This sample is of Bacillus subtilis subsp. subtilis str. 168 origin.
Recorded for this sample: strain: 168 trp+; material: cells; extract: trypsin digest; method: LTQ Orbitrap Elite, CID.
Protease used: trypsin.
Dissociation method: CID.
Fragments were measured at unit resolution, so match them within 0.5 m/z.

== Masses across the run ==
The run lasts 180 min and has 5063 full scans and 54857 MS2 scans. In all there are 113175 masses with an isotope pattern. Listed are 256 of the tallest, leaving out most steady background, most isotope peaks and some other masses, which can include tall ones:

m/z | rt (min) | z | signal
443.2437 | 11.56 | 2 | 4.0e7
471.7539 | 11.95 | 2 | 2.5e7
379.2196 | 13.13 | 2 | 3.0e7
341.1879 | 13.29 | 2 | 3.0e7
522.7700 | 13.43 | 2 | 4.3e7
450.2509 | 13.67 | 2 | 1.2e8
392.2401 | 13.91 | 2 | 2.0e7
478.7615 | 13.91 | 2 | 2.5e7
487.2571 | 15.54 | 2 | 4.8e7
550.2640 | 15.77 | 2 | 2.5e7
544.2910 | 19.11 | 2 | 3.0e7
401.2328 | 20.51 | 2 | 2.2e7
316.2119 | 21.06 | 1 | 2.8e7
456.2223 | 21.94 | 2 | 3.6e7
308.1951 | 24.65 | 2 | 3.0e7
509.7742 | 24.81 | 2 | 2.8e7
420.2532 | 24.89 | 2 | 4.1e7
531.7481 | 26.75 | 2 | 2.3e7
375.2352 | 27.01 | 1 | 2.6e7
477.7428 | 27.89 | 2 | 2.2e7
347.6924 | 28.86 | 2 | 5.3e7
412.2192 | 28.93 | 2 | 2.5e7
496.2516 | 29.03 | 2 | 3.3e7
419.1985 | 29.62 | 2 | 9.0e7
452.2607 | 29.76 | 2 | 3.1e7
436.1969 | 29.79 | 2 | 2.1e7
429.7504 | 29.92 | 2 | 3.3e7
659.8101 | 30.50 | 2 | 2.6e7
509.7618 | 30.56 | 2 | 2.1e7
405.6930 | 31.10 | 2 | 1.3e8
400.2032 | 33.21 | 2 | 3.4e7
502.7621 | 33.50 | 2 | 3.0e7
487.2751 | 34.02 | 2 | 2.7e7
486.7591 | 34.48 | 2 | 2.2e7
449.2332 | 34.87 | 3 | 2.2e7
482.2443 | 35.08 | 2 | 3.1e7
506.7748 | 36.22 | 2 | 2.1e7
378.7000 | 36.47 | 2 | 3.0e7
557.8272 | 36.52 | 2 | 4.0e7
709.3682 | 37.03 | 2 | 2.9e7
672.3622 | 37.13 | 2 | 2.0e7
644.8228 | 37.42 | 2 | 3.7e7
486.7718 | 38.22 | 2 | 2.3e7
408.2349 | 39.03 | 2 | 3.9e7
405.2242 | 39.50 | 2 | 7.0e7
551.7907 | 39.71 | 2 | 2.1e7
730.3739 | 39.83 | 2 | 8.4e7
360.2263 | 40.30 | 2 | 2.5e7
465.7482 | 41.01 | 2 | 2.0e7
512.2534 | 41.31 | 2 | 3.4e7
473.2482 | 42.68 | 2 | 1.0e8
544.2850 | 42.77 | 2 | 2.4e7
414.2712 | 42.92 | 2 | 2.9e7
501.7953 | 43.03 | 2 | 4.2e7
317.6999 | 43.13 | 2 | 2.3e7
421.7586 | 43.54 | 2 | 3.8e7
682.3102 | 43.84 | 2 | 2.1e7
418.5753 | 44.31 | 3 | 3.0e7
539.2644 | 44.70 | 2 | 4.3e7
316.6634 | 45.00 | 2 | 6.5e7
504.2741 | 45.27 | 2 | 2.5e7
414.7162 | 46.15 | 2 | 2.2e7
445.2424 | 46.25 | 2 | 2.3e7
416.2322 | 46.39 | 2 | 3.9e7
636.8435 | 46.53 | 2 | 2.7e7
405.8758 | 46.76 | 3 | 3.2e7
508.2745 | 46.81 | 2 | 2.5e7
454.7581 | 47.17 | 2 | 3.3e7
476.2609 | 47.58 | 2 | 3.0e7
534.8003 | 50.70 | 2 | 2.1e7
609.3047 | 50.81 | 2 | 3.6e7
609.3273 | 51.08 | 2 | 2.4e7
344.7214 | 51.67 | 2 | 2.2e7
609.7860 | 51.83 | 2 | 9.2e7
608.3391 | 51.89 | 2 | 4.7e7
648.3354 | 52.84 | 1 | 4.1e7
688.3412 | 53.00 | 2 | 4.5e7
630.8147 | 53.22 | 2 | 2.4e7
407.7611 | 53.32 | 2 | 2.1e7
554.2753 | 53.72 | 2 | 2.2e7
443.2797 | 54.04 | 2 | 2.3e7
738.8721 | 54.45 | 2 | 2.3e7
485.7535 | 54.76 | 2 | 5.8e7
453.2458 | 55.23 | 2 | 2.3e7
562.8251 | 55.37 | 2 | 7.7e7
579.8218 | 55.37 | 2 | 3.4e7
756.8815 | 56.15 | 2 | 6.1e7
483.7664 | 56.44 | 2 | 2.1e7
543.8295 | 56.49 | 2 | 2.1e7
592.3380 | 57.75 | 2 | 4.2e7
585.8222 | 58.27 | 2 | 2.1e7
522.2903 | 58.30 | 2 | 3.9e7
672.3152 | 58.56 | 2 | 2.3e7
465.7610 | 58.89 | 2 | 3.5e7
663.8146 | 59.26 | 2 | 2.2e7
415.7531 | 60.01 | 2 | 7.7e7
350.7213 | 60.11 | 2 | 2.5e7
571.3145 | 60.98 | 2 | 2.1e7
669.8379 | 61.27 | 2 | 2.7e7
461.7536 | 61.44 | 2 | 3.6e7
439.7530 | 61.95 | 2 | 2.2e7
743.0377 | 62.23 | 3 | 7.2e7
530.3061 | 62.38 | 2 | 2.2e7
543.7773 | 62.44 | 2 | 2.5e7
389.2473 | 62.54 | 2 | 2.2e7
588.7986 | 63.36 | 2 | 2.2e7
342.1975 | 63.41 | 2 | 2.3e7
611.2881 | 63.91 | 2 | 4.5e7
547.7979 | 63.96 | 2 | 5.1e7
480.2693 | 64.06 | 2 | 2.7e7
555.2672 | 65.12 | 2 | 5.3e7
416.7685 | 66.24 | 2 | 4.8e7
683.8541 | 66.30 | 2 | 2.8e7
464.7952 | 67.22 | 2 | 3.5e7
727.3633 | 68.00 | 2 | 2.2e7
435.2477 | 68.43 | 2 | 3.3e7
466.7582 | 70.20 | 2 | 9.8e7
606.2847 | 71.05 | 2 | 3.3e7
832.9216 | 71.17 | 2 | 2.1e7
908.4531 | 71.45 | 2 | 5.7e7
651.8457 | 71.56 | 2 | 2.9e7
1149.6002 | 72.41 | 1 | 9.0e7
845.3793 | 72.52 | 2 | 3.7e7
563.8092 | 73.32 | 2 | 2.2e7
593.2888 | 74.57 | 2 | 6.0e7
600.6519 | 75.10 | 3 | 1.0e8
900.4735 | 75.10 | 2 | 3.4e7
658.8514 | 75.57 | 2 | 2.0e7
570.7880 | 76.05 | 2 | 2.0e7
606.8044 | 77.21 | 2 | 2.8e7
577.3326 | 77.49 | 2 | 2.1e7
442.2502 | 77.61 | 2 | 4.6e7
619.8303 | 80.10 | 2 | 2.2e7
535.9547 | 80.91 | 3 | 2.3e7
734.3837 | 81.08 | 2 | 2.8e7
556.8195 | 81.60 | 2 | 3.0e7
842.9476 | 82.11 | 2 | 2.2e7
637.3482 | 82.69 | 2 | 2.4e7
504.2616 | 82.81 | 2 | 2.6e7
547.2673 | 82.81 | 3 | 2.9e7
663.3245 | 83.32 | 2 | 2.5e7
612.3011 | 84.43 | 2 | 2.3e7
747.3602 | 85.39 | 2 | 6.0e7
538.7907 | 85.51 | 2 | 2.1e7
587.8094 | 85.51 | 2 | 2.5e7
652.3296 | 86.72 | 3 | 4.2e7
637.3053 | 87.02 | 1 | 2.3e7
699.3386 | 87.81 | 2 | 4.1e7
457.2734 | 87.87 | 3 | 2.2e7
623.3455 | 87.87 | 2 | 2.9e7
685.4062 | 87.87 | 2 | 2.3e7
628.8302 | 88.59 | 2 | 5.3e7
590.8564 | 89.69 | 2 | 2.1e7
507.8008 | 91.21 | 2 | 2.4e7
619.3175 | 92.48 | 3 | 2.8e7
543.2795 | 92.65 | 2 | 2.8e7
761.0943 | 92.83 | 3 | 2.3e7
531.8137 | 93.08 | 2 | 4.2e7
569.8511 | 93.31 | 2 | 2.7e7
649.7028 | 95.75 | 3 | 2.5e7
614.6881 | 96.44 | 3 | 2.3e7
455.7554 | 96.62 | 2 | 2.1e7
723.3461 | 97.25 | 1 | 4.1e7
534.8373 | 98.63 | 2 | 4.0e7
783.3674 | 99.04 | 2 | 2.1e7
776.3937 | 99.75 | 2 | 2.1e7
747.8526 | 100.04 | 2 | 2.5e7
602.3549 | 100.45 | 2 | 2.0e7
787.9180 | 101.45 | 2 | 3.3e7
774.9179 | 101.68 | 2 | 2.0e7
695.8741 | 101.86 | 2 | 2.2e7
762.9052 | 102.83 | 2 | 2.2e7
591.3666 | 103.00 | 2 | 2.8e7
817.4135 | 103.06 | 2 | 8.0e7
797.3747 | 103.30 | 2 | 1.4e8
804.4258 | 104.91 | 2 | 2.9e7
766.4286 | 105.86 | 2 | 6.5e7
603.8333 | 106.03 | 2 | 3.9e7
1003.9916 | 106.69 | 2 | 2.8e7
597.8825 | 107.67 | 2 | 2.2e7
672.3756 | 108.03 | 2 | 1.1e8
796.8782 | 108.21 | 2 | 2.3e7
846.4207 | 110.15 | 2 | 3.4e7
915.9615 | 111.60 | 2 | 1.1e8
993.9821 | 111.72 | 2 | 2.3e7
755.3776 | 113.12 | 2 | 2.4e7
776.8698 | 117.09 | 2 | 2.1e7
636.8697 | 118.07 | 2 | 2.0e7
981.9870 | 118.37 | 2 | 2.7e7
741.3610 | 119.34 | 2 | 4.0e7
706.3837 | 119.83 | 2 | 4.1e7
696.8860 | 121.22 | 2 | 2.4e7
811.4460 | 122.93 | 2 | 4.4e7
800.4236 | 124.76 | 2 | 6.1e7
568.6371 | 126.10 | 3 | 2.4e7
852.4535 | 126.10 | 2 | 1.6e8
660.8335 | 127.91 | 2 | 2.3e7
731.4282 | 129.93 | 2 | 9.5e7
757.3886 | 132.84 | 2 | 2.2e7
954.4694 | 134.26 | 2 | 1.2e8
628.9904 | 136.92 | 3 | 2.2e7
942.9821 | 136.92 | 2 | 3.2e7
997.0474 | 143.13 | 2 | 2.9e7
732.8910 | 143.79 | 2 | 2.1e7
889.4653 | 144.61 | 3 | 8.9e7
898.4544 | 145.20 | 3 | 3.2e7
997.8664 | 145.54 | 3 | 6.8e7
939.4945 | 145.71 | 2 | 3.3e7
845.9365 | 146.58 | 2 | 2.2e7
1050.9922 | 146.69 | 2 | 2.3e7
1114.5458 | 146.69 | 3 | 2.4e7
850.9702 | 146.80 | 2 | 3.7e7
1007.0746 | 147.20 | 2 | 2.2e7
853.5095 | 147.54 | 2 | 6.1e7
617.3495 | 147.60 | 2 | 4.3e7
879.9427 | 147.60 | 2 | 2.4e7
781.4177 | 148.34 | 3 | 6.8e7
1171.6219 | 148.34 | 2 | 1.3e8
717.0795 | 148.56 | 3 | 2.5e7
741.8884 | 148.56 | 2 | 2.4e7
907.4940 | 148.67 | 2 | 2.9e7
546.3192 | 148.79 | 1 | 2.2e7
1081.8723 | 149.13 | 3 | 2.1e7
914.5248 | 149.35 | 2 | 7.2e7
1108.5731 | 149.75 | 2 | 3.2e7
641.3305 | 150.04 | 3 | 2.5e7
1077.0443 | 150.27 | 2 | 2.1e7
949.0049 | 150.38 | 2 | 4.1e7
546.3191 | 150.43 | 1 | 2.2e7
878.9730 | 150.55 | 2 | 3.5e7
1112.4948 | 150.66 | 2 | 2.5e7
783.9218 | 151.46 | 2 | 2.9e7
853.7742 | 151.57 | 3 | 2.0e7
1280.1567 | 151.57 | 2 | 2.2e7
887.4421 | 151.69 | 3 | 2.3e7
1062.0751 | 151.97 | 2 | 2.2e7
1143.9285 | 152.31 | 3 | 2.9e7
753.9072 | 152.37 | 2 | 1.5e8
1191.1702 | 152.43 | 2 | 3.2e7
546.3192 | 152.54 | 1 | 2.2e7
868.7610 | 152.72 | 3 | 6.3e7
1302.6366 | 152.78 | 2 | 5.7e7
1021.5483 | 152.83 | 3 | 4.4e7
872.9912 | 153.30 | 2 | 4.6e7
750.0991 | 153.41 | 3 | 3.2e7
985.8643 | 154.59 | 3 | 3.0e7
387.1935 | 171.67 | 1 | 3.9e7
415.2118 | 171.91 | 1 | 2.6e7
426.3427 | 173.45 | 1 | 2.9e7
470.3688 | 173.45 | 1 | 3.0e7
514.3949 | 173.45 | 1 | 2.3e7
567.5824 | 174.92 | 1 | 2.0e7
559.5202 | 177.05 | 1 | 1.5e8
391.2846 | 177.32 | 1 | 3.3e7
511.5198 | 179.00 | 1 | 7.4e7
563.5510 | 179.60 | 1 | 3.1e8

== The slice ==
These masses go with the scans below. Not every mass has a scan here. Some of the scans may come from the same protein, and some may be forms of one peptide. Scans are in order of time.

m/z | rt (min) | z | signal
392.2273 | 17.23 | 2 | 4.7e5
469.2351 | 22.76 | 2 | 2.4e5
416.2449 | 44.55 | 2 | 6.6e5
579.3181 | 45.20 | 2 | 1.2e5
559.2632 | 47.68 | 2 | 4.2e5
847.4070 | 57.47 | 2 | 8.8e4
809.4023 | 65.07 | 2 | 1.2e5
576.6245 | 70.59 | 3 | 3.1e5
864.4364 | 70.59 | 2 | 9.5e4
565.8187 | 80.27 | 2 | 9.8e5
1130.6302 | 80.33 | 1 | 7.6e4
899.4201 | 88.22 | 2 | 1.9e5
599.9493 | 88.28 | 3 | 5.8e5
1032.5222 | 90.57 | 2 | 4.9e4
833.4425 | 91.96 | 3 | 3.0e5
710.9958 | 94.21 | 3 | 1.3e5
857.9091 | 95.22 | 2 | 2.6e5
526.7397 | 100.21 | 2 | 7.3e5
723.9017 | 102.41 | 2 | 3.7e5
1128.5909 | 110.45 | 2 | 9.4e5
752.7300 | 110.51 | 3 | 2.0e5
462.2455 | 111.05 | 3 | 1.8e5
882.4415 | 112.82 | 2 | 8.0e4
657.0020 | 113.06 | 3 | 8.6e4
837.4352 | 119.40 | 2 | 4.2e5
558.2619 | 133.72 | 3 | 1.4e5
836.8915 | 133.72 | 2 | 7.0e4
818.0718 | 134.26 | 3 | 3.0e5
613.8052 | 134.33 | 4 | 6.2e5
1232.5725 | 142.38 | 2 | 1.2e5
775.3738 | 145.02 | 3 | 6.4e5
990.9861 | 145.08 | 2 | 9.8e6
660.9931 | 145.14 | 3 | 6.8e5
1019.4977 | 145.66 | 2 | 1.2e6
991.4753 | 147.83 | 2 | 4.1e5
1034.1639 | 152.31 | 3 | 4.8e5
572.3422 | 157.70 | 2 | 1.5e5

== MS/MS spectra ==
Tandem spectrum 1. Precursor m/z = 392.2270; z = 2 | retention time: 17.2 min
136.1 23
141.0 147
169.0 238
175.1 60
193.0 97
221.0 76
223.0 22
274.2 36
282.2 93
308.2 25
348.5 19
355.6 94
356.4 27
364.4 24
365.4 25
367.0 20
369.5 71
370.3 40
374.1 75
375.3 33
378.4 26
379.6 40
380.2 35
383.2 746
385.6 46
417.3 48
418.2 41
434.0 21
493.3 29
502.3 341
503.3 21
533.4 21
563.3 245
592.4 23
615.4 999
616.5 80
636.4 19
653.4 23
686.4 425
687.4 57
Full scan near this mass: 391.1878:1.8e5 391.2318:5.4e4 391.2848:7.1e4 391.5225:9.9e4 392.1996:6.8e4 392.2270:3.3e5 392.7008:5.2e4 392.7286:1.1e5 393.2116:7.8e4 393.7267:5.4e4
Call: PALNNVR
Confidence in the match: 99%
Protein: Acetate kinase (ackA, P37877)
Marked peaks: 141.0 a2; 169.0 b2; 175.1 y1; 274.2 y2; 282.2 b3; 308.2 y5(2+); 383.2 parent-18(2+); 493.3 b5-17; 502.3 y4; 503.3 y4 M+1; 592.4 b6-17; 615.4 y5; 616.5 y5 M+1; 686.4 y6; 687.4 y6 M+1

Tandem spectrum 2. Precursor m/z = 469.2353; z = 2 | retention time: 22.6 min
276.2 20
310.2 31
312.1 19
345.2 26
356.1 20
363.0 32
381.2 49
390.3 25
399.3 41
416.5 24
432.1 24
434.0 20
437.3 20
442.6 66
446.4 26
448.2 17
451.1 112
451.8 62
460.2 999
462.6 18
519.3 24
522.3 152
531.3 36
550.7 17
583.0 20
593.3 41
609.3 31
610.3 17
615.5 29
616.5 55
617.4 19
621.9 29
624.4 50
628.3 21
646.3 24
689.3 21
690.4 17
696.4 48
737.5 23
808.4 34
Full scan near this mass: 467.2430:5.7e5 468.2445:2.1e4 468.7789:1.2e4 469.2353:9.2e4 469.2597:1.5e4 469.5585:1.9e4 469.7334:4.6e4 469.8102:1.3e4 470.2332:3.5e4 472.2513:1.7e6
Call: QISSPDYK
Confidence in the match: 70%
Protein: Teichoic acid poly(glycerol phosphate) polymerase (tagF, P13485), if the peptide is right
Marked peaks: 310.2 y2; 399.3 b4-17; 460.2 parent-18(2+); 522.3 y4; 609.3 y5; 628.3 b6; 696.4 y6

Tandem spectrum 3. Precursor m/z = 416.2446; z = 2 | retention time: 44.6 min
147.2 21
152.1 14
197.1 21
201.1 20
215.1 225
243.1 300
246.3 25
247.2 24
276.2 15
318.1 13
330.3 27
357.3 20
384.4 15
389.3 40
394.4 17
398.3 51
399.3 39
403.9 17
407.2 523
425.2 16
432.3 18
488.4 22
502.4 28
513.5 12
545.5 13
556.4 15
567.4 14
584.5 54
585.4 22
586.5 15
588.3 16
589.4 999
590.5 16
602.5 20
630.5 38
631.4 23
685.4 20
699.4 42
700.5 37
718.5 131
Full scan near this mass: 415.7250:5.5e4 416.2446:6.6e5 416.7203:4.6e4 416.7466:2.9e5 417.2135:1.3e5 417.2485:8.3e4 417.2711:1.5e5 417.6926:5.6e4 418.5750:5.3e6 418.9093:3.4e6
Call: LESLIEK
Confidence in the match: 98%
Protein: Uncharacterized metallophosphoesterase-like protein YydB (yydB, Q45600)
Marked peaks: 147.2 y1; 215.1 a2; 243.1 b2; 276.2 y2; 330.3 b3; 389.3 y3; 407.2 parent-18(2+); 502.4 y4; 556.4 b5; 589.4 y5; 590.5 y5 M+1; 685.4 b6; 718.5 y6

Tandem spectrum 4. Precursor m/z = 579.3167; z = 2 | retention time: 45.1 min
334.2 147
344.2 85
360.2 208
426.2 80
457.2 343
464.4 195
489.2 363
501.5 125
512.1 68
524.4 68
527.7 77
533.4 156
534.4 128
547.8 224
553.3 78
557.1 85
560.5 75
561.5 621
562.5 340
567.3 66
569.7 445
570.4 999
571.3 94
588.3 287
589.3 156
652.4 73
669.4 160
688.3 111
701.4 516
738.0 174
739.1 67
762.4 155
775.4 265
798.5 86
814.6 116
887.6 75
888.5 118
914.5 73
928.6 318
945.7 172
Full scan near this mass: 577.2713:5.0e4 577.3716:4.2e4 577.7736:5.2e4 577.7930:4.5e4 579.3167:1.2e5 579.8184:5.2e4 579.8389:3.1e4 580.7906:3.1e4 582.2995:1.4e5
Call: [Carbamidomethyl]-ATNILVEGQR
Confidence in the match: 70%
Protein: Uncharacterized metallophosphoesterase-like protein YydB (yydB, Q45600), if the peptide is right
Marked peaks: 344.2 b3; 360.2 y3; 457.2 b4; 489.2 y4; 553.3 b5-17; 588.3 y5; 652.4 b6-17; 669.4 b6; 701.4 y6; 798.5 b7; 814.6 y7; 928.6 y8

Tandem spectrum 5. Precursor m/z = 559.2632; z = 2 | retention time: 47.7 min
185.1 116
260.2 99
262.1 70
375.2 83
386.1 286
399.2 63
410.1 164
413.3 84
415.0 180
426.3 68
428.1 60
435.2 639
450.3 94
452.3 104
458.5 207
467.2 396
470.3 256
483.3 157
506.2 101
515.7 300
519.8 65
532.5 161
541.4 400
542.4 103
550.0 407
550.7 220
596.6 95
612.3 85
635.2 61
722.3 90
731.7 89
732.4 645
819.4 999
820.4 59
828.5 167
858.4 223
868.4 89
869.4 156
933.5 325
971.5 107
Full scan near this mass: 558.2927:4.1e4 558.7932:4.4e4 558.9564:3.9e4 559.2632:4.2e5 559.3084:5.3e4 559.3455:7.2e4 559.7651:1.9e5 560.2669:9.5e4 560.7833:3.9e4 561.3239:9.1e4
Call: SPNPSEMLDK
Confidence in the match: 99%
Protein: Uncharacterized metallophosphoesterase-like protein YydB (yydB, Q45600)
Marked peaks: 185.1 b2; 262.1 y2; 375.2 y3; 467.2 y8(2+); 483.3 b5; 506.2 y4; 515.7 y9(2+); 550.0 parent-18(2+); 612.3 b6; 635.2 y5; 722.3 y6; 819.4 y7; 820.4 y7 M+1; 933.5 y8; 971.5 b9

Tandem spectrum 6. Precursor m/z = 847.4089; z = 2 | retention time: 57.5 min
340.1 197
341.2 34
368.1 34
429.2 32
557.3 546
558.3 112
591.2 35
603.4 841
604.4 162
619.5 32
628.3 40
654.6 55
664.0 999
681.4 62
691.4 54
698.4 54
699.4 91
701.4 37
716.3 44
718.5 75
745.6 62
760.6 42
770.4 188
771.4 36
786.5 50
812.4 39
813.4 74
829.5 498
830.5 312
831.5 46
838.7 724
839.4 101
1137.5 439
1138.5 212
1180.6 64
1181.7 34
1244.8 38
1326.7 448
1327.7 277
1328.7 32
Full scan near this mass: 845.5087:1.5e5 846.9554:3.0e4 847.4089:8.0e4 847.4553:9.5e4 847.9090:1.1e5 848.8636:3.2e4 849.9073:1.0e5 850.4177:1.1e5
Call: unassigned

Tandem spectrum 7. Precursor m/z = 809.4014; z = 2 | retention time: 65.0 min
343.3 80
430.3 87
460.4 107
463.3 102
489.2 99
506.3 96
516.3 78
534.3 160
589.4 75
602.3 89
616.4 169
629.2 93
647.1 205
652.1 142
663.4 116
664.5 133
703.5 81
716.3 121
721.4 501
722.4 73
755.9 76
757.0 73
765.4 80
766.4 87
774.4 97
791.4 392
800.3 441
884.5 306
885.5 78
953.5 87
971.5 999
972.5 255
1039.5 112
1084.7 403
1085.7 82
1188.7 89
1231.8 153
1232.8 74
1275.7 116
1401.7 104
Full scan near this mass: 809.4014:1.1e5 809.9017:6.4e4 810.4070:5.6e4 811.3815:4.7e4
Call: GEEAFISYPH[Carbamidomethyl]SPVK
Confidence in the match: 75%
Protein: Acetate kinase (ackA, P37877), if the peptide is right
Marked peaks: 343.3 y3; 430.3 y4; 506.3 a5; 516.3 b5-18; 534.3 b5; 616.4 y10(2+); 652.1 y11(2+); 703.5 y6-18; 716.3 b7-18; 721.4 y6; 722.4 y6 M+1; 800.3 parent-18(2+); 884.5 y7; 885.5 y7 M+1; 953.5 y8-18; 971.5 y8; 972.5 y8 M+1; 1084.7 y9; 1085.7 y9 M+1; 1231.8 y10; 1232.8 y10 M+1; 1275.7 b11

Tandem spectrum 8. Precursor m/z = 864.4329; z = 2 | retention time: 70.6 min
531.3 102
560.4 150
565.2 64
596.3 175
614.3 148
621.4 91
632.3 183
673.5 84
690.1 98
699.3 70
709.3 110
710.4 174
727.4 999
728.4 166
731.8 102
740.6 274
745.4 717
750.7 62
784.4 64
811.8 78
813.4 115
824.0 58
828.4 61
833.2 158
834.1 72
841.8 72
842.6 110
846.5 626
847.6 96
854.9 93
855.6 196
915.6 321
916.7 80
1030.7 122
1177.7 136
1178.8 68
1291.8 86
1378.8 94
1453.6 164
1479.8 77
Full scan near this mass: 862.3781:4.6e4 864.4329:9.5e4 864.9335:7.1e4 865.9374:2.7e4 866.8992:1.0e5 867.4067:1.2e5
Call: TFTSNFDNQIGLDKK
Confidence in the match: 99%
Protein: Uncharacterized metallophosphoesterase-like protein YydB (yydB, Q45600)
Marked peaks: 560.4 y5; 673.5 y6; 690.1 y12(2+); 740.6 y13(2+); 784.4 y7-17; 813.4 b7; 855.6 parent-18(2+); 915.6 y8; 916.7 y8 M+1; 1030.7 y9; 1177.7 y10; 1178.8 y10 M+1; 1291.8 y11; 1378.8 y12; 1453.6 b13; 1479.8 y13

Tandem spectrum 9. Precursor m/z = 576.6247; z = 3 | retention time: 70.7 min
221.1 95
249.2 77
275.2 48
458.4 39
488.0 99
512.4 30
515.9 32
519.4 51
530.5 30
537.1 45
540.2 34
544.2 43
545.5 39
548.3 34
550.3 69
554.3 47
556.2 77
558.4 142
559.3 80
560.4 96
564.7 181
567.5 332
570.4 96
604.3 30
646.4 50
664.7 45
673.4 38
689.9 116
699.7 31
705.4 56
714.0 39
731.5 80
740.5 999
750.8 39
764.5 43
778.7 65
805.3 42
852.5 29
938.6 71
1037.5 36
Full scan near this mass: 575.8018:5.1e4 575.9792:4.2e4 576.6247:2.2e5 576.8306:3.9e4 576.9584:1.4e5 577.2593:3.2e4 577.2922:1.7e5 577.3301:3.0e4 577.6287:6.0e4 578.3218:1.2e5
The same neutral mass as scan 8, in a different charge state and at about the same time. Shared peaks include scan 8's y5, y6, y12(2+) and y13(2+).
Call: TFTSNFDNQIGLDKK
Confidence in the match: 99%
Protein: Uncharacterized metallophosphoesterase-like protein YydB (yydB, Q45600)
Marked peaks: 221.1 a2; 249.2 b2; 275.2 y2; 458.4 y8(2+); 488.0 y13-18(3+); 515.9 y9(2+); 519.4 b9-18(2+); 560.4 y5; 646.4 y11(2+); 673.4 y6; 689.9 y12(2+); 731.5 y13-18(2+); 740.5 y13(2+); 1037.5 b9-18

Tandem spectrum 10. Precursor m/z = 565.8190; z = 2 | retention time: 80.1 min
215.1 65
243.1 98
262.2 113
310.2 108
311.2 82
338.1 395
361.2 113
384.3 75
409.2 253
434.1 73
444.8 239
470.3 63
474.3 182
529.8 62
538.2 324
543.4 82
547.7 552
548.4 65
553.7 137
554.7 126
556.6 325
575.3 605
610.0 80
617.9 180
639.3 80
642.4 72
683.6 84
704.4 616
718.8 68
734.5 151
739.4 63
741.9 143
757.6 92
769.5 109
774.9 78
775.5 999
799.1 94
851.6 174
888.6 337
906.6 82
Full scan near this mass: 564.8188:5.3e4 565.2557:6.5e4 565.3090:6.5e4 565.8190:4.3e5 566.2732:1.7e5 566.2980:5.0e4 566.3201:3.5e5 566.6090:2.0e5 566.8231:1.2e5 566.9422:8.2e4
Call: ELIAETIVDK
Confidence in the match: 99%
Protein: Uncharacterized metallophosphoesterase-like protein YydB (yydB, Q45600)
Marked peaks: 215.1 a2; 243.1 b2; 262.2 y2; 361.2 y3; 409.2 b4-18; 444.8 y8(2+); 474.3 y4; 538.2 b5-18; 556.6 parent-18(2+); 575.3 y5; 639.3 b6-18; 704.4 y6; 775.5 y7; 888.6 y8

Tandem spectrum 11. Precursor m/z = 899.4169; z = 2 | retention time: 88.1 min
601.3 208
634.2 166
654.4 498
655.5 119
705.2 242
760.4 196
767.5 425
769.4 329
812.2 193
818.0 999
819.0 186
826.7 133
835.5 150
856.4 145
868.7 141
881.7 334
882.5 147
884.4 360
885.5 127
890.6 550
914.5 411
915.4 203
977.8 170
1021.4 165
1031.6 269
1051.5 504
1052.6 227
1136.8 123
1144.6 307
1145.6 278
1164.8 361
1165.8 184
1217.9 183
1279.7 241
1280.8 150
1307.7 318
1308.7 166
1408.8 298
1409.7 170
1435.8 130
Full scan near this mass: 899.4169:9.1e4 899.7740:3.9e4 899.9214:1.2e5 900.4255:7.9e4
Call: YPEEDLHFLYQSEK
Confidence in the match: 99%
Protein: Uncharacterized metallophosphoesterase-like protein YydB (yydB, Q45600)
Marked peaks: 634.2 b5; 654.4 y5; 655.5 y5 M+1; 705.2 y11(2+); 767.5 y6; 769.4 y12(2+); 818.0 y13(2+); 826.7 b13(2+); 856.4 a7; 884.4 b7; 885.5 b7 M+1; 890.6 parent-18(2+); 914.5 y7; 915.4 y7 M+1; 1031.6 b8; 1051.5 y8; 1052.6 y8 M+1; 1144.6 b9; 1145.6 b9 M+1; 1164.8 y9; 1165.8 y9 M+1; 1279.7 y10; 1280.8 y10 M+1; 1307.7 b10; 1308.7 b10 M+1; 1408.8 y11; 1409.7 y11 M+1; 1435.8 b11

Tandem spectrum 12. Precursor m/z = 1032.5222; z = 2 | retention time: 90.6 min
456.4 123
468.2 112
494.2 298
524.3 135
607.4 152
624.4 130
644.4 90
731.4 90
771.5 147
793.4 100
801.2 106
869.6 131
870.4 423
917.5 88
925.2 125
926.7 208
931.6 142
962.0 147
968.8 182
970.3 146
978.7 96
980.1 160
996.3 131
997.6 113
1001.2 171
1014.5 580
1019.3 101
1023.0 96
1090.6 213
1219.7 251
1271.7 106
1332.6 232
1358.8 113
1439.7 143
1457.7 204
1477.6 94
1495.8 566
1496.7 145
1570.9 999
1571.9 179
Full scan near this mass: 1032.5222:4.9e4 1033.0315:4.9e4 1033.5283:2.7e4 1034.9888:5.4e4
Call: IVNEIYLEC[Carbamidomethyl]HSVLPYSK
Confidence in the match: 90%
Protein: Uncharacterized metallophosphoesterase-like protein YydB (yydB, Q45600)
Marked peaks: 456.4 b4; 494.2 y4; 607.4 y5; 793.4 y7; 869.6 y14(2+); 917.5 y15-18(2+); 926.7 y15(2+); 1090.6 y9; 1219.7 y10; 1271.7 b10; 1332.6 y11; 1358.8 b11; 1439.7 b12-18; 1457.7 b12; 1495.8 y12; 1496.7 y12 M+1; 1570.9 b13; 1571.9 b13 M+1

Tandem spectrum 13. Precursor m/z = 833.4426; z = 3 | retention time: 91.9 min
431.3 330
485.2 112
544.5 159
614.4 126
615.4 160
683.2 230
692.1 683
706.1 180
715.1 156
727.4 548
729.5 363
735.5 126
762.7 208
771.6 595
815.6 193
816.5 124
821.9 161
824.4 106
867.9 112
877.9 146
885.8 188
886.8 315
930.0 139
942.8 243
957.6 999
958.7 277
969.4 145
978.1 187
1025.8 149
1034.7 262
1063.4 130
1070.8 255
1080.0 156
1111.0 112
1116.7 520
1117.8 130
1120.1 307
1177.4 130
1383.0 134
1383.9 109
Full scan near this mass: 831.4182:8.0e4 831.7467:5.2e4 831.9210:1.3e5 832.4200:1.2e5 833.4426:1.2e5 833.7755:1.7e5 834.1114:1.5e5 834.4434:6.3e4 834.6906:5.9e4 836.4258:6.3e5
Call: NKELEITNSSPTNIEVNALGINK
Confidence in the match: 99%
Protein: 5-amino-6-(5-phospho-D-ribitylamino)uracil phosphatase YcsE (ycsE, P42962)
Marked peaks: 431.3 y4; 485.2 b4; 544.5 y5; 614.4 b5; 615.4 y6; 683.2 y13-18(2+); 692.1 y13(2+); 706.1 b13-18(2+); 715.1 b13(2+); 727.4 b6; 729.5 y7; 735.5 y14(2+); 762.7 b14-18(2+); 771.6 b14(2+); 885.8 b16(2+); 886.8 y17(2+); 957.6 y9; 958.7 y9 M+1; 978.1 b18(2+); 1025.8 b19-18(2+); 1034.7 b19(2+); 1063.4 b20(2+); 1070.8 y10; 1116.7 b10; 1117.8 b10 M+1; 1120.1 b21(2+); 1383.0 y13; 1383.9 y13 M+1

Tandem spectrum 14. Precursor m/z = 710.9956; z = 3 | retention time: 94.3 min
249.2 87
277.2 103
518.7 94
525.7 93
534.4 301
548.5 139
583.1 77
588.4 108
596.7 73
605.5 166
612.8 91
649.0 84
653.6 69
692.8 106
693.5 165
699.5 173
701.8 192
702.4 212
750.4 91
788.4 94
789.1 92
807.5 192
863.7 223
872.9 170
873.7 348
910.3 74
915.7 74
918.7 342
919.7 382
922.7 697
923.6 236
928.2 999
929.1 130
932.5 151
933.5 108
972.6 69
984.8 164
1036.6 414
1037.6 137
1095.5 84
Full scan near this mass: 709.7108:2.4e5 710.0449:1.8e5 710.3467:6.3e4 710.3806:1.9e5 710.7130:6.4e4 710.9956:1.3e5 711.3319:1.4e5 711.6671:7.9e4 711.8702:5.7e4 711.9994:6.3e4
Call: YLEFHNQYNN[Deamidated]GDEIFVK
Confidence in the match: 95%
Protein: Uncharacterized metallophosphoesterase-like protein YydB (yydB, Q45600)
Marked peaks: 249.2 a2; 277.2 b2; 518.7 y9(2+); 548.5 b8(2+); 605.5 b9(2+); 750.4 y6; 807.5 y7; 863.7 y14(2+); 922.7 y8; 923.6 y8 M+1; 928.2 y15(2+); 932.5 b7; 933.5 b7 M+1; 984.8 y16(2+); 1036.6 y9; 1037.6 y9 M+1; 1095.5 b8

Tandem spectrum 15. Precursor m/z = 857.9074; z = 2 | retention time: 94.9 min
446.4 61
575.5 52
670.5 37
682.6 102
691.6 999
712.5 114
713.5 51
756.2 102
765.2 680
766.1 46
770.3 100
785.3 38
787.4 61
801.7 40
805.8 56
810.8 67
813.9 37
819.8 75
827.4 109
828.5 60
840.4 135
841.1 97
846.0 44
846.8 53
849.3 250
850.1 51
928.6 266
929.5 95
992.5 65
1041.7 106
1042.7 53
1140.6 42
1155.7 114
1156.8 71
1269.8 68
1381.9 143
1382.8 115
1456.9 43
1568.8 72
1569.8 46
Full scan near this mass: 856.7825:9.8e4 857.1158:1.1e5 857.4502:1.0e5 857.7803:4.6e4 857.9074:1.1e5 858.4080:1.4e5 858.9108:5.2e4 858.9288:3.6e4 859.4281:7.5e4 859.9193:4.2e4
Call: GEFPENITDHEWLK
Confidence in the match: 99%
Protein: 5-amino-6-(5-phospho-D-ribitylamino)uracil phosphatase YcsE (ycsE, P42962)
Marked peaks: 446.4 y3; 575.5 y4; 682.6 y11-18(2+); 691.6 y11(2+); 712.5 y5; 713.5 y5 M+1; 756.2 y12-18(2+); 765.2 y12(2+); 770.3 b7-17; 787.4 b7; 827.4 y6; 828.5 y6 M+1; 849.3 parent-18(2+); 928.6 y7; 929.5 y7 M+1; 1041.7 y8; 1042.7 y8 M+1; 1140.6 b10; 1155.7 y9; 1156.8 y9 M+1; 1269.8 b11; 1381.9 y11; 1382.8 y11 M+1; 1568.8 b13; 1569.8 b13 M+1

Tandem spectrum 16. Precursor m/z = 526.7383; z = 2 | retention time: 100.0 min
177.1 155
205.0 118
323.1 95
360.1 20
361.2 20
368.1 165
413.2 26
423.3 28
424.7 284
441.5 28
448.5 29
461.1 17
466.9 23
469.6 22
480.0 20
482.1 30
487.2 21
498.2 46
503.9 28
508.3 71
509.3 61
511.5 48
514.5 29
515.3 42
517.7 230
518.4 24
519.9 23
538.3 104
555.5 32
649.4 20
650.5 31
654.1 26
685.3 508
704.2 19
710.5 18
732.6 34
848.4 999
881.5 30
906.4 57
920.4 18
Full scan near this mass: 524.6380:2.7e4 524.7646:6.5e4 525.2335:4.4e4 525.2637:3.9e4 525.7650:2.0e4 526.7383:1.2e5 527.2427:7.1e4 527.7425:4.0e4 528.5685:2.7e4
Call: GFYFDFEK
Confidence in the match: 99%
Protein: Teichoic acid poly(glycerol phosphate) polymerase (tagF, P13485)
Marked peaks: 177.1 a2; 205.0 b2; 368.1 b3; 423.3 y3; 424.7 y6(2+); 487.2 a4; 515.3 b4; 517.7 parent-18(2+); 538.3 y4; 685.3 y5; 848.4 y6; 906.4 b7

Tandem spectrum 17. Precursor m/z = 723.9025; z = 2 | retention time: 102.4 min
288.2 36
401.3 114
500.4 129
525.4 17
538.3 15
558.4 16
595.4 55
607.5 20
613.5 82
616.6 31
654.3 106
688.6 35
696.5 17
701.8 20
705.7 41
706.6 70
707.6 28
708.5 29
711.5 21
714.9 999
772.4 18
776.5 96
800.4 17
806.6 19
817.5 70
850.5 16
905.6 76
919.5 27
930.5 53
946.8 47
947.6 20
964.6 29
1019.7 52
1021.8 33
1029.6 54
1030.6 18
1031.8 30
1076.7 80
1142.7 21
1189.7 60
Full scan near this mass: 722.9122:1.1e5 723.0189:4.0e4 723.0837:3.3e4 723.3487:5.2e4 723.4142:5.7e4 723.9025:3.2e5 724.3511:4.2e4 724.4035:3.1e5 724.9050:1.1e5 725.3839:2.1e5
Call: QELGNEYIVILR
Confidence in the match: 99%
Protein: Teichoic acid poly(glycerol phosphate) polymerase (tagF, P13485)
Marked peaks: 288.2 y2; 401.3 y3; 500.4 y4; 613.5 y5; 654.3 b6-17; 714.9 parent-18(2+); 776.5 y6; 817.5 b7-17; 905.6 y7; 919.5 a8; 930.5 b8-17; 1019.7 y8; 1029.6 b9-17; 1030.6 b9-17 M+1; 1076.7 y9; 1142.7 b10-17; 1189.7 y10

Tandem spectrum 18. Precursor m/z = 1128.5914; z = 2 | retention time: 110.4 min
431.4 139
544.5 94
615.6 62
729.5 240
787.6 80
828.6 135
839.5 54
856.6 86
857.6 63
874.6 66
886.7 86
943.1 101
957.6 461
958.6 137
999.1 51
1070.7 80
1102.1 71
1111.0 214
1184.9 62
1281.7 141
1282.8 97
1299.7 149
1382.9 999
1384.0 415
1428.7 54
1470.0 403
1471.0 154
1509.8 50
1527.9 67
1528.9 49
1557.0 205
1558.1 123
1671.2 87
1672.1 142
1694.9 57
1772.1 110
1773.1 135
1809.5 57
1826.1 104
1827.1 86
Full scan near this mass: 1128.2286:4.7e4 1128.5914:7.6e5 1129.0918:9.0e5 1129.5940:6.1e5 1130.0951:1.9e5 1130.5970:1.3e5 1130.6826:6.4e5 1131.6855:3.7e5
Against scan 13, this peptide measures about 242.14 Da lighter. Shared peaks include that scan's y4, y5, y6, y7, y9, y10, y13 and y17(2+). Shifted by that mass: scan 13's b10 to 874.6 (b8 here).
Call: ELEITNSSPTNIEVNALGINK
Confidence in the match: 99%
Protein: 5-amino-6-(5-phospho-D-ribitylamino)uracil phosphatase YcsE (ycsE, P42962)
Marked peaks: 431.4 y4; 544.5 y5; 615.6 y6; 729.5 y7; 787.6 b7; 828.6 y8; 856.6 b8-18; 874.6 b8; 886.7 y17(2+); 943.1 y18(2+); 957.6 y9; 958.6 y9 M+1; 1070.7 y10; 1184.9 y11; 1281.7 b12-18; 1299.7 b12; 1382.9 y13; 1384.0 y13 M+1; 1428.7 b13; 1470.0 y14; 1471.0 y14 M+1; 1509.8 b14-18; 1527.9 b14; 1528.9 b14 M+1; 1557.0 y15; 1558.1 y15 M+1; 1671.2 y16; 1694.9 b16-18; 1772.1 y17; 1773.1 y17 M+1; 1826.1 b17; 1827.1 b17 M+1

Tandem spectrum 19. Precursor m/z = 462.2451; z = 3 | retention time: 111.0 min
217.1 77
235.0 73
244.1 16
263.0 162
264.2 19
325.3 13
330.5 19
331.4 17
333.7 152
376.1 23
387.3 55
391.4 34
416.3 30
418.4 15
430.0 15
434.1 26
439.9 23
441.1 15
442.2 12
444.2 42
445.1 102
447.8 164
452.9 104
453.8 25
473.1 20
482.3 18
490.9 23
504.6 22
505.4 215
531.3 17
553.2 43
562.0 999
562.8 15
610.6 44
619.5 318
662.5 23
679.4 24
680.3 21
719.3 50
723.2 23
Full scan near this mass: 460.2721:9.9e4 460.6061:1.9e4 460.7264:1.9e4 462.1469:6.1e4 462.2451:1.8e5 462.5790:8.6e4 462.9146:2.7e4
Call: FDLDLDLHQLR
Confidence in the match: 99%
Protein: Teichoic acid poly(glycerol phosphate) polymerase (tagF, P13485)
Marked peaks: 235.0 a2; 263.0 b2; 333.7 y5(2+); 376.1 b3; 391.4 y6(2+); 416.3 y3; 447.8 y7(2+); 473.1 b4-18; 505.4 y8(2+); 553.2 y4; 562.0 y9(2+); 619.5 y10(2+); 719.3 b6

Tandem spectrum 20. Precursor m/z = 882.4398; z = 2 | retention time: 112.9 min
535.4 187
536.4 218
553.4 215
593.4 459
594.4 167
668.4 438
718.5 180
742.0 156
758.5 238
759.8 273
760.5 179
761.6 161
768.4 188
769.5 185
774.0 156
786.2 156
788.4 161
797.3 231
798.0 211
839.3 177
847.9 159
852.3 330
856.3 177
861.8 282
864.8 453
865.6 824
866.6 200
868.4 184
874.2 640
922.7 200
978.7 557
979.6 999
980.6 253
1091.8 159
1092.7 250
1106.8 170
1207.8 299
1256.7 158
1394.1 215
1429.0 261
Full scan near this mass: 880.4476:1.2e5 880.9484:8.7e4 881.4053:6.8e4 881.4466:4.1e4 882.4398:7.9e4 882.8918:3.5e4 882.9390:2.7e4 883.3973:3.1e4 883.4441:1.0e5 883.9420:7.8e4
Call: WGQADDIGGTAVFLASR
Confidence in the match: 90%
Protein: 2-dehydro-3-deoxy-D-gluconate 5-dehydrogenase (kduD, P50842)
Marked peaks: 593.4 y5; 594.4 y5 M+1; 758.5 a7; 768.4 b7-18; 786.2 b7; 864.8 y8; 978.7 y10; 1091.8 y11

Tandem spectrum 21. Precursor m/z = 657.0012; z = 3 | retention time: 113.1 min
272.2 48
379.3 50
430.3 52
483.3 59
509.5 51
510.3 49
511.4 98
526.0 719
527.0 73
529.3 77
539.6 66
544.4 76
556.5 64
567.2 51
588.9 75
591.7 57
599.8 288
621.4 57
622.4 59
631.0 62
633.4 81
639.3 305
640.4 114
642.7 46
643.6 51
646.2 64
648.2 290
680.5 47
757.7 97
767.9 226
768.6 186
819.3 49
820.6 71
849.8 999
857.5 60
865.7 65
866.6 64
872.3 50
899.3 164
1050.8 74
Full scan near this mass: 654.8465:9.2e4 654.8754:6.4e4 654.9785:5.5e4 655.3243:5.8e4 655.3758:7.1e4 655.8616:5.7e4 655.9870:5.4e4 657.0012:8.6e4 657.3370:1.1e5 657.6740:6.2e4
Call: GDVYNEDVKEYLNGIIK
Confidence in the match: 99%
Protein: Uncharacterized metallophosphoesterase-like protein YydB (yydB, Q45600)
Marked peaks: 272.2 b3; 430.3 y4; 539.6 y9(2+); 544.4 y5; 588.9 y10(2+); 599.8 y15(3+); 639.3 y6-18; 640.4 y6-18 M+1; 648.2 b11-18(2+) or b11-17(2+); 767.9 y13(2+); 820.6 y7; 849.8 y14(2+); 899.3 y15(2+)

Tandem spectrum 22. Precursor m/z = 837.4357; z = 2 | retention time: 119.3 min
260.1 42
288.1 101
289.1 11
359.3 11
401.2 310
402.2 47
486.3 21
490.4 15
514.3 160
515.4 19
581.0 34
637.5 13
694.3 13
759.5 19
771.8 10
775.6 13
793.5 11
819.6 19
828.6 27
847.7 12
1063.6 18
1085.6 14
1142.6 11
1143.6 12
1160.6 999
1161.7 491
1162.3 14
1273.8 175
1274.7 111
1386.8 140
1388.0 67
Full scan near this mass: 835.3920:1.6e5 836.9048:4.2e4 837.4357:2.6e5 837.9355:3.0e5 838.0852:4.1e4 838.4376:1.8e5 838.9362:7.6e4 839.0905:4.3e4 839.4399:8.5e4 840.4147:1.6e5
Call: [Carbamidomethyl]-VMIIPTDEEVMIAR
Confidence in the match: 80%
Protein: Acetate kinase (ackA, P37877), if the peptide is right
Marked peaks: 260.1 a2; 288.1 b2; 401.2 b3; 402.2 b3 M+1; 486.3 a4; 490.4 y4; 514.3 b4; 515.4 b4 M+1; 581.0 y10(2+); 828.6 parent-18(2+); 1085.6 b9; 1142.6 y10-18; 1160.6 y10; 1161.7 y10 M+1; 1273.8 y11; 1274.7 y11 M+1; 1386.8 y12; 1388.0 y12 M+1

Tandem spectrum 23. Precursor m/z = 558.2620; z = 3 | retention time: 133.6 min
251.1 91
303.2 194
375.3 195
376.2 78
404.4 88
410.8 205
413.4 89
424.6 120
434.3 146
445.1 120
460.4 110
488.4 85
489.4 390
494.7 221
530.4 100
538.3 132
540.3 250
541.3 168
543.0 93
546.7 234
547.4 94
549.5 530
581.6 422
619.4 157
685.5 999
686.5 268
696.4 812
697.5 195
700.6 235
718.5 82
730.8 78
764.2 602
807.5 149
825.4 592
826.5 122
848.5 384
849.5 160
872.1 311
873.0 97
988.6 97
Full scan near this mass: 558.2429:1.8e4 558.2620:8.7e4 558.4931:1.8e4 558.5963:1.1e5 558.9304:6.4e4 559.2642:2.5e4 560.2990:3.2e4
Call: KFFDFYEDFMGVK
Confidence in the match: 99%
Protein: Uncharacterized metallophosphoesterase-like protein YydB (yydB, Q45600)
Marked peaks: 303.2 y3; 404.4 y7-18(2+); 413.4 y7(2+); 434.3 y4; 489.4 b7(2+); 494.7 y8(2+); 538.3 b4; 546.7 b8(2+); 685.5 b5; 686.5 b5 M+1; 696.4 y6; 697.5 y6 M+1; 764.2 b12(2+); 825.4 y7; 826.5 y7 M+1; 848.5 b6; 849.5 b6 M+1; 988.6 y8

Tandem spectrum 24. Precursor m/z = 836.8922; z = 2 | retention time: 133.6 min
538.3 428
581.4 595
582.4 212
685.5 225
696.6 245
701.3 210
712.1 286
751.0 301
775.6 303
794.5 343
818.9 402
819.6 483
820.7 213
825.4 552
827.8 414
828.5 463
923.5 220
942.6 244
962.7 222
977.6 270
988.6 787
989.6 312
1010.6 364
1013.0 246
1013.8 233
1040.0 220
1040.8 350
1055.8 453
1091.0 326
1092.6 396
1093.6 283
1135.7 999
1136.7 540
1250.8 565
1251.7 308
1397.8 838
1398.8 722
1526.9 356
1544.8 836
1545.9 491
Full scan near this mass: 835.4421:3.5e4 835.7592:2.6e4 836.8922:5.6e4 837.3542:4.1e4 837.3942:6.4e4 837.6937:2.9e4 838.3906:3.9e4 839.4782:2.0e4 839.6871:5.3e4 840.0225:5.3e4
The same neutral mass as scan 23, in a different charge state and at about the same time. Recurring here: scan 23's b4, b5, y6, y7 and y8.
Call: KFFDFYEDFMGVK
Confidence in the match: 99%
Protein: Uncharacterized metallophosphoesterase-like protein YydB (yydB, Q45600)
Marked peaks: 538.3 b4; 581.4 y5; 582.4 y5 M+1; 685.5 b5; 696.6 y6; 825.4 y7; 827.8 parent-18(2+); 977.6 b7; 988.6 y8; 989.6 y8 M+1; 1092.6 b8; 1093.6 b8 M+1; 1135.7 y9; 1136.7 y9 M+1; 1250.8 y10; 1251.7 y10 M+1; 1397.8 y11; 1398.8 y11 M+1; 1526.9 b12; 1544.8 y12; 1545.9 y12 M+1

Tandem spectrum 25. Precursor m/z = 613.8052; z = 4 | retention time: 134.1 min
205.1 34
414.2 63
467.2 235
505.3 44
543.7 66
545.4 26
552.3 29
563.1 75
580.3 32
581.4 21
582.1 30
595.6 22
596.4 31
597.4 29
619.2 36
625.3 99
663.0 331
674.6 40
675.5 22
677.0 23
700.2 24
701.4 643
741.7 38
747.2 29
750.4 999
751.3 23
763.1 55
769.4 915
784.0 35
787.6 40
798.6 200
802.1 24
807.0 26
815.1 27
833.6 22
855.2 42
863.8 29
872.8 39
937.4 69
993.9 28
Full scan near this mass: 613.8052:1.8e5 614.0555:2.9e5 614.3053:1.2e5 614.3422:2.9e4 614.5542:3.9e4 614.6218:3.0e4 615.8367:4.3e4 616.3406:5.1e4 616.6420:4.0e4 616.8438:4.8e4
Call: FGFDIEDDDIRNEVLEELRK
Confidence in the match: 99%
Protein: 5-amino-6-(5-phospho-D-ribitylamino)uracil phosphatase YcsE (ycsE, P42962)
Marked peaks: 205.1 b2; 467.2 b4; 545.4 y4; 552.3 a5; 580.3 b5; 625.3 y15(3+); 700.2 y11(2+); 701.4 y17(3+); 750.4 y18(3+); 769.4 b19(3+) or y19(3+); 784.0 b13(2+); 787.6 y6; 815.1 y13(2+); 833.6 b14(2+)

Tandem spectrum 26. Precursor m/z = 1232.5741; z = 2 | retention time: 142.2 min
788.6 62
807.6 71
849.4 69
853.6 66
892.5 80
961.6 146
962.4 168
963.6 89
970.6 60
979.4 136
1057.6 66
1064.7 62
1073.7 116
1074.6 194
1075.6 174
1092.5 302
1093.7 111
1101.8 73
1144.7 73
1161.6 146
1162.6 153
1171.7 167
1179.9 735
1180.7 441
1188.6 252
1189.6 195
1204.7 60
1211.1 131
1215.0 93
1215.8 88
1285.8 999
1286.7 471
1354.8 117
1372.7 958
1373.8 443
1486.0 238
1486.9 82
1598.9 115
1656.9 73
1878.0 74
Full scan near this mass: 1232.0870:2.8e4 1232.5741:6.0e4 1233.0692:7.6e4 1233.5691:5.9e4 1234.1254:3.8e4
Call: EASNWDYLISPN[Deamidated]GYSTEIFTR
Confidence in the match: 85%
Protein: Teichoic acid poly(glycerol phosphate) polymerase (tagF, P13485)
Marked peaks: 849.4 b7-17; 853.6 y7; 961.6 b8-18; 962.4 b8-17; 963.6 b8-17 M+1; 979.4 b8; 1064.7 a9; 1073.7 y9; 1074.6 b9-18; 1092.5 b9; 1093.7 b9 M+1; 1161.6 b10-18; 1162.6 b10-17; 1171.7 y10-17; 1179.9 b10; 1180.7 b10 M+1; 1188.6 y10; 1189.6 y10 M+1; 1285.8 y11; 1286.7 y11 M+1; 1354.8 y12-18; 1372.7 y12; 1373.8 y12 M+1; 1486.0 y13; 1486.9 y13 M+1; 1598.9 y14

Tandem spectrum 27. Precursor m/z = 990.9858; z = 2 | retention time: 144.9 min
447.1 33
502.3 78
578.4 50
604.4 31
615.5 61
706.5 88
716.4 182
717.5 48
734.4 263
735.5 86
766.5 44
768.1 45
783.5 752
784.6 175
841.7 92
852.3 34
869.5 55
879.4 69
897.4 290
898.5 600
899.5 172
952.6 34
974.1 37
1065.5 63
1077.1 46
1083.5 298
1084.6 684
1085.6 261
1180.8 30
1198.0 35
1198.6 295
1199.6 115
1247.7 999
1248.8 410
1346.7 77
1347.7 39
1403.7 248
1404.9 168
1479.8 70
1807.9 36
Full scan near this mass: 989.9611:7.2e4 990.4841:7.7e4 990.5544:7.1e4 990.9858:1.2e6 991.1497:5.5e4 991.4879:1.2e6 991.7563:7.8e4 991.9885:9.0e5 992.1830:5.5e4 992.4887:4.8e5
Call: GLEFMGVYWDPALNNVR
Confidence in the match: 99%
Protein: Acetate kinase (ackA, P37877)
Marked peaks: 502.3 y4; 578.4 b5; 706.5 a7; 716.4 b7-18; 717.5 b7-18 M+1; 734.4 b7; 735.5 b7 M+1; 766.5 y7-17; 768.1 y13(2+); 783.5 y7; 784.6 y7 M+1; 841.7 y14(2+); 869.5 a8; 879.4 b8-18; 897.4 b8; 898.5 y8; 899.5 y8 M+1; 1065.5 b9-18; 1083.5 b9; 1084.6 y9; 1085.6 y9 M+1; 1198.6 b10; 1199.6 b10 M+1; 1247.7 y10; 1248.8 y10 M+1; 1346.7 y11; 1347.7 y11 M+1; 1403.7 y12; 1404.9 y12 M+1; 1479.8 b13

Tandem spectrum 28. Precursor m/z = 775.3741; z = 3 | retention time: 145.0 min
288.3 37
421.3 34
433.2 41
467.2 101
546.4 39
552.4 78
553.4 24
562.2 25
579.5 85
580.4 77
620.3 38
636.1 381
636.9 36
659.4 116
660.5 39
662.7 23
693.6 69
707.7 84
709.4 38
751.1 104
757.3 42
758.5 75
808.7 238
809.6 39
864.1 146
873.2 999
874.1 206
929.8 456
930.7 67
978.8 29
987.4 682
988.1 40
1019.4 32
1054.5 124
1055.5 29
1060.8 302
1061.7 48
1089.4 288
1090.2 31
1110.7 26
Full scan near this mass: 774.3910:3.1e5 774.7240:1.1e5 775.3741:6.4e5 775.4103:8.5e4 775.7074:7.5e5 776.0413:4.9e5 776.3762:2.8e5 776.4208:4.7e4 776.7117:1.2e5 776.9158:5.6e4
Against scan 25, this peptide measures about 128.09 Da lighter. Shared peaks include that scan's b4 and b5. Moved by the same mass, divided by the ion's charge: that scan's y6 to 659.4 (y5 here), y11(2+) to 636.1 (y10(2+) here), y13(2+) to 751.1 (y12(2+) here), y18(3+) to 707.7 (y17(3+) here).
Call: FGFDIEDDDIRNEVLEELR
Confidence in the match: 99%
Protein: 5-amino-6-(5-phospho-D-ribitylamino)uracil phosphatase YcsE (ycsE, P42962)
Marked peaks: 288.3 y2; 467.2 b4; 546.4 y4; 579.5 y9(2+); 580.4 b5; 636.1 y10(2+); 659.4 y5; 660.5 y5 M+1; 693.6 y11(2+); 707.7 y17(3+); 709.4 b6; 751.1 y12(2+); 758.5 y6; 808.7 y13(2+); 864.1 y14-18(2+); 873.2 y14(2+); 929.8 y15(2+); 987.4 y16(2+); 1054.5 b9; 1055.5 b9 M+1; 1060.8 y17(2+); 1089.4 y18(2+)

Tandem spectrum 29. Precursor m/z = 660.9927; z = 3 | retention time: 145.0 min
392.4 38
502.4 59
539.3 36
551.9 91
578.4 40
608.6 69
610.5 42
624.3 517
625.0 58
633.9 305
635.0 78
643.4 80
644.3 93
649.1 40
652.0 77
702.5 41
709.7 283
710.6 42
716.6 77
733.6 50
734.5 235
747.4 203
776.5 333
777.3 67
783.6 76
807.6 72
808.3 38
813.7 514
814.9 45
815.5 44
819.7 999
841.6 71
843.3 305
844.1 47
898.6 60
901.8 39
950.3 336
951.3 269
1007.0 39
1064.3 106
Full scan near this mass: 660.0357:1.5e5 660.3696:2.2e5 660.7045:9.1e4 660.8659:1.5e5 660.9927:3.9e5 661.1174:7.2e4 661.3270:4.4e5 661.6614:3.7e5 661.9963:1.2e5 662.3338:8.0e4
The same neutral mass as scan 27, in a different charge state and at about the same time. Recurring here: scan 27's b5, b7, y4, y7, y8 and y14(2+).
Call: GLEFMGVYWDPALNNVR
Confidence in the match: 90%
Protein: Acetate kinase (ackA, P37877)
Marked peaks: 392.4 y7(2+); 502.4 y4; 578.4 b5; 624.3 y10(2+); 702.5 y12(2+); 734.5 b7; 783.6 y7; 841.6 y14(2+); 898.6 y8

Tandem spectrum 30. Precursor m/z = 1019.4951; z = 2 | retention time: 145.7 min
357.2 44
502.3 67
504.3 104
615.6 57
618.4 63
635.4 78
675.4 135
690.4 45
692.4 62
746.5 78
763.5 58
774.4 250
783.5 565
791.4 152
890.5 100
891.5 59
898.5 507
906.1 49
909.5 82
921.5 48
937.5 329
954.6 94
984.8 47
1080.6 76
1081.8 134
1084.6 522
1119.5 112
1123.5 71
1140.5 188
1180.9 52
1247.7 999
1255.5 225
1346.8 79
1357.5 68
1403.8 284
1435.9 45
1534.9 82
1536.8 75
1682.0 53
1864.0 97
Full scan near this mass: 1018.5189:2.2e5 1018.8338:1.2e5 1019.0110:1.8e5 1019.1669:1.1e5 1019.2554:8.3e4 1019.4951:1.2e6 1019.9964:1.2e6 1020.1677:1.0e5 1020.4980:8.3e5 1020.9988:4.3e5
Compared with scan 27, this peptide measures about 57.02 Da heavier. Shared peaks include that scan's y4, y7, y8, y9, y10, y11 and y12. Shifted by that mass: that scan's b5 to 635.4, b7 to 791.4, b8 to 954.6, b9 to 1140.5, b10 to 1255.5.
Call: [Carbamidomethyl]-GLEFMGVYWDPALNNVR
Confidence in the match: 65%
Protein: Acetate kinase (ackA, P37877), if the peptide is right
Marked peaks: 357.2 b3; 502.3 y4; 504.3 b4; 618.4 b5-17; 635.4 b5; 675.4 b6-17; 692.4 b6; 763.5 a7; 774.4 b7-17; 783.5 y7; 791.4 b7; 898.5 y8; 906.1 y15(2+); 937.5 b8-17; 954.6 b8; 1084.6 y9; 1123.5 b9-17; 1140.5 b9; 1247.7 y10; 1255.5 b10; 1346.8 y11; 1403.8 y12; 1534.9 y13; 1536.8 b13; 1682.0 y14; 1864.0 b16

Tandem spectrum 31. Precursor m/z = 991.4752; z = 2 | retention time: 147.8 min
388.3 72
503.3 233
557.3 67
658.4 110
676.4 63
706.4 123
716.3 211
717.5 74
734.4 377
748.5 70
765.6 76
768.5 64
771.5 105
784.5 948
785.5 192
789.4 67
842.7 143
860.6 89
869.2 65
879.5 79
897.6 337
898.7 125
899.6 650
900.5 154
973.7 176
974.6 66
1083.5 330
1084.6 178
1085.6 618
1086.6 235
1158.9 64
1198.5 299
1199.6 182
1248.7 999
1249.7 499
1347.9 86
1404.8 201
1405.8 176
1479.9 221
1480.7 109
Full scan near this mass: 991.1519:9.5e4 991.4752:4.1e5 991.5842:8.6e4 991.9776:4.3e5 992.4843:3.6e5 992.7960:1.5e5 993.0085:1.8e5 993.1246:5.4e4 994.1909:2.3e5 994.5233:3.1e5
Against scan 27, this peptide measures about 0.98 Da heavier. Shared peaks include that scan's b7, b8, b9, b10, b13 and y13(2+).
Call: GLEFMGVYWDPALN[Deamidated]NVR
Confidence in the match: 80%
Lower-ranked matches: GLEFMGVYWDPALNN[Deamidated]VR (15%)
Protein: Acetate kinase (ackA, P37877)
Marked peaks for the leading candidate: 388.3 y3; 503.3 y4; 706.4 a7; 716.3 b7-18; 734.4 b7; 768.5 y13(2+); 784.5 y7; 785.5 y7 M+1; 879.5 b8-18; 897.6 b8; 898.7 b8 M+1; 899.6 y8; 900.5 y8 M+1; 1083.5 b9; 1084.6 b9 M+1; 1085.6 y9; 1086.6 y9 M+1; 1198.5 b10; 1199.6 b10 M+1; 1248.7 y10; 1249.7 y10 M+1; 1347.9 y11; 1404.8 y12; 1405.8 y12 M+1; 1479.9 b13; 1480.7 b13 M+1

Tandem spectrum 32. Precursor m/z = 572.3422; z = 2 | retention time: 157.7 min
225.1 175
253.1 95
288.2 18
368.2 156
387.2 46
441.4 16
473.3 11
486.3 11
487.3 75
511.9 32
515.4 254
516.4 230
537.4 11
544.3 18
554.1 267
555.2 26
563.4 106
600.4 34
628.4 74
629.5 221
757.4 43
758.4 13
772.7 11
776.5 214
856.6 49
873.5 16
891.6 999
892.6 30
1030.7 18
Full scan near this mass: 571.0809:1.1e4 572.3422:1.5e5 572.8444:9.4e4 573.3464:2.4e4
Call: [Delta:H(2)C(2)]-LLDFIEVLR
Confidence in the match: 85%
Protein: Uncharacterized metallophosphoesterase-like protein YydB (yydB, Q45600)
Marked peaks: 225.1 a2; 253.1 b2; 288.2 y2; 368.2 b3; 387.2 y3; 487.3 a4; 515.4 b4; 516.4 y4; 563.4 parent-18(2+); 600.4 a5; 628.4 b5; 629.5 y5; 757.4 b6; 776.5 y6; 856.6 b7; 873.5 y7-18; 891.6 y7; 892.6 y7 M+1

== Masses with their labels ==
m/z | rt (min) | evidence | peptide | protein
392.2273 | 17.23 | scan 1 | PALNNVR | ackA
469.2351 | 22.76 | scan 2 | QISSPDYK (uncertain) | tagF, if the peptide is right
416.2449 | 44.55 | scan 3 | LESLIEK | yydB
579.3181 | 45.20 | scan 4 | [Carbamidomethyl]-ATNILVEGQR (uncertain) | yydB, if the peptide is right
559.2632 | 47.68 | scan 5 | SPNPSEMLDK | yydB
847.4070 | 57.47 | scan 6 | unassigned | -
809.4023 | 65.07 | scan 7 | GEEAFISYPH[Carbamidomethyl]SPVK (uncertain) | ackA, if the peptide is right
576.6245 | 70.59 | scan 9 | TFTSNFDNQIGLDKK | yydB
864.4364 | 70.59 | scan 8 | TFTSNFDNQIGLDKK | yydB
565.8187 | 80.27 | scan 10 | ELIAETIVDK | yydB
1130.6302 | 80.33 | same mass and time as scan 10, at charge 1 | ELIAETIVDK | yydB
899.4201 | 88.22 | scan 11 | YPEEDLHFLYQSEK | yydB
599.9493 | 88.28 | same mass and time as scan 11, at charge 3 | YPEEDLHFLYQSEK | yydB
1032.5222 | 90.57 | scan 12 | IVNEIYLEC[Carbamidomethyl]HSVLPYSK | yydB
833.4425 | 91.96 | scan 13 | NKELEITNSSPTNIEVNALGINK | ycsE
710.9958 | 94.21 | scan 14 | YLEFHNQYNN[Deamidated]GDEIFVK | yydB
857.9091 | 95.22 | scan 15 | GEFPENITDHEWLK | ycsE
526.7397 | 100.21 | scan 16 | GFYFDFEK | tagF
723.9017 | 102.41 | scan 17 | QELGNEYIVILR | tagF
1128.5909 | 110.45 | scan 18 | ELEITNSSPTNIEVNALGINK | ycsE
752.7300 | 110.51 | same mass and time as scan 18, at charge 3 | ELEITNSSPTNIEVNALGINK | ycsE
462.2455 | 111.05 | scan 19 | FDLDLDLHQLR | tagF
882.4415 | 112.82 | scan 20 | WGQADDIGGTAVFLASR | kduD
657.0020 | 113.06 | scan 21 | GDVYNEDVKEYLNGIIK | yydB
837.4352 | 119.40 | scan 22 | [Carbamidomethyl]-VMIIPTDEEVMIAR (uncertain) | ackA, if the peptide is right
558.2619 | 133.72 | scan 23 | KFFDFYEDFMGVK | yydB
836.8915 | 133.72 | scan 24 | KFFDFYEDFMGVK | yydB
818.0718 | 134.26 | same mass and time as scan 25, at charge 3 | FGFDIEDDDIRNEVLEELRK | ycsE
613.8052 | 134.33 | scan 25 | FGFDIEDDDIRNEVLEELRK | ycsE
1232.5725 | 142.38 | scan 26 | EASNWDYLISPN[Deamidated]GYSTEIFTR | tagF
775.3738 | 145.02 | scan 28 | FGFDIEDDDIRNEVLEELR | ycsE
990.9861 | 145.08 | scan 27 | GLEFMGVYWDPALNNVR | ackA
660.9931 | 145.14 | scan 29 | GLEFMGVYWDPALNNVR | ackA
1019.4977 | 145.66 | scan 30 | [Carbamidomethyl]-GLEFMGVYWDPALNNVR (uncertain) | ackA, if the peptide is right
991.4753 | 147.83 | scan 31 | GLEFMGVYWDPALN[Deamidated]NVR (site uncertain) | ackA
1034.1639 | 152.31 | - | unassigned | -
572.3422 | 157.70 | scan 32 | [Delta:H(2)C(2)]-LLDFIEVLR | yydB

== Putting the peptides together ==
- Scans 1, 27, 29 and 31: 2 peptides of Acetate kinase (ackA, P37877). These scans cover residues 344-360 of its 395 residues. Scans 7, 22 and 30 may belong here too.
- Scans 3, 5, 8, 9, 10, 11, 12, 14, 21, 23, 24 and 32: 10 peptides of Uncharacterized metallophosphoesterase-like protein YydB (yydB, Q45600). These scans cover residues 27-35, 53-69, 103-112, 127-153, 317-323, 353-367 and 407-450 of its 481 residues. Scan 4 may belong here too.
- Scans 13, 15, 18, 25 and 28: 5 peptides of 5-amino-6-(5-phospho-D-ribitylamino)uracil phosphatase YcsE (ycsE, P42962). These scans cover residues 121-177 of its 249 residues.
- Scans 16, 17, 19 and 26: 4 peptides of Teichoic acid poly(glycerol phosphate) polymerase (tagF, P13485). These scans cover residues 505-525, 588-610 and 681-688 of its 746 residues. Scan 2 may belong here too.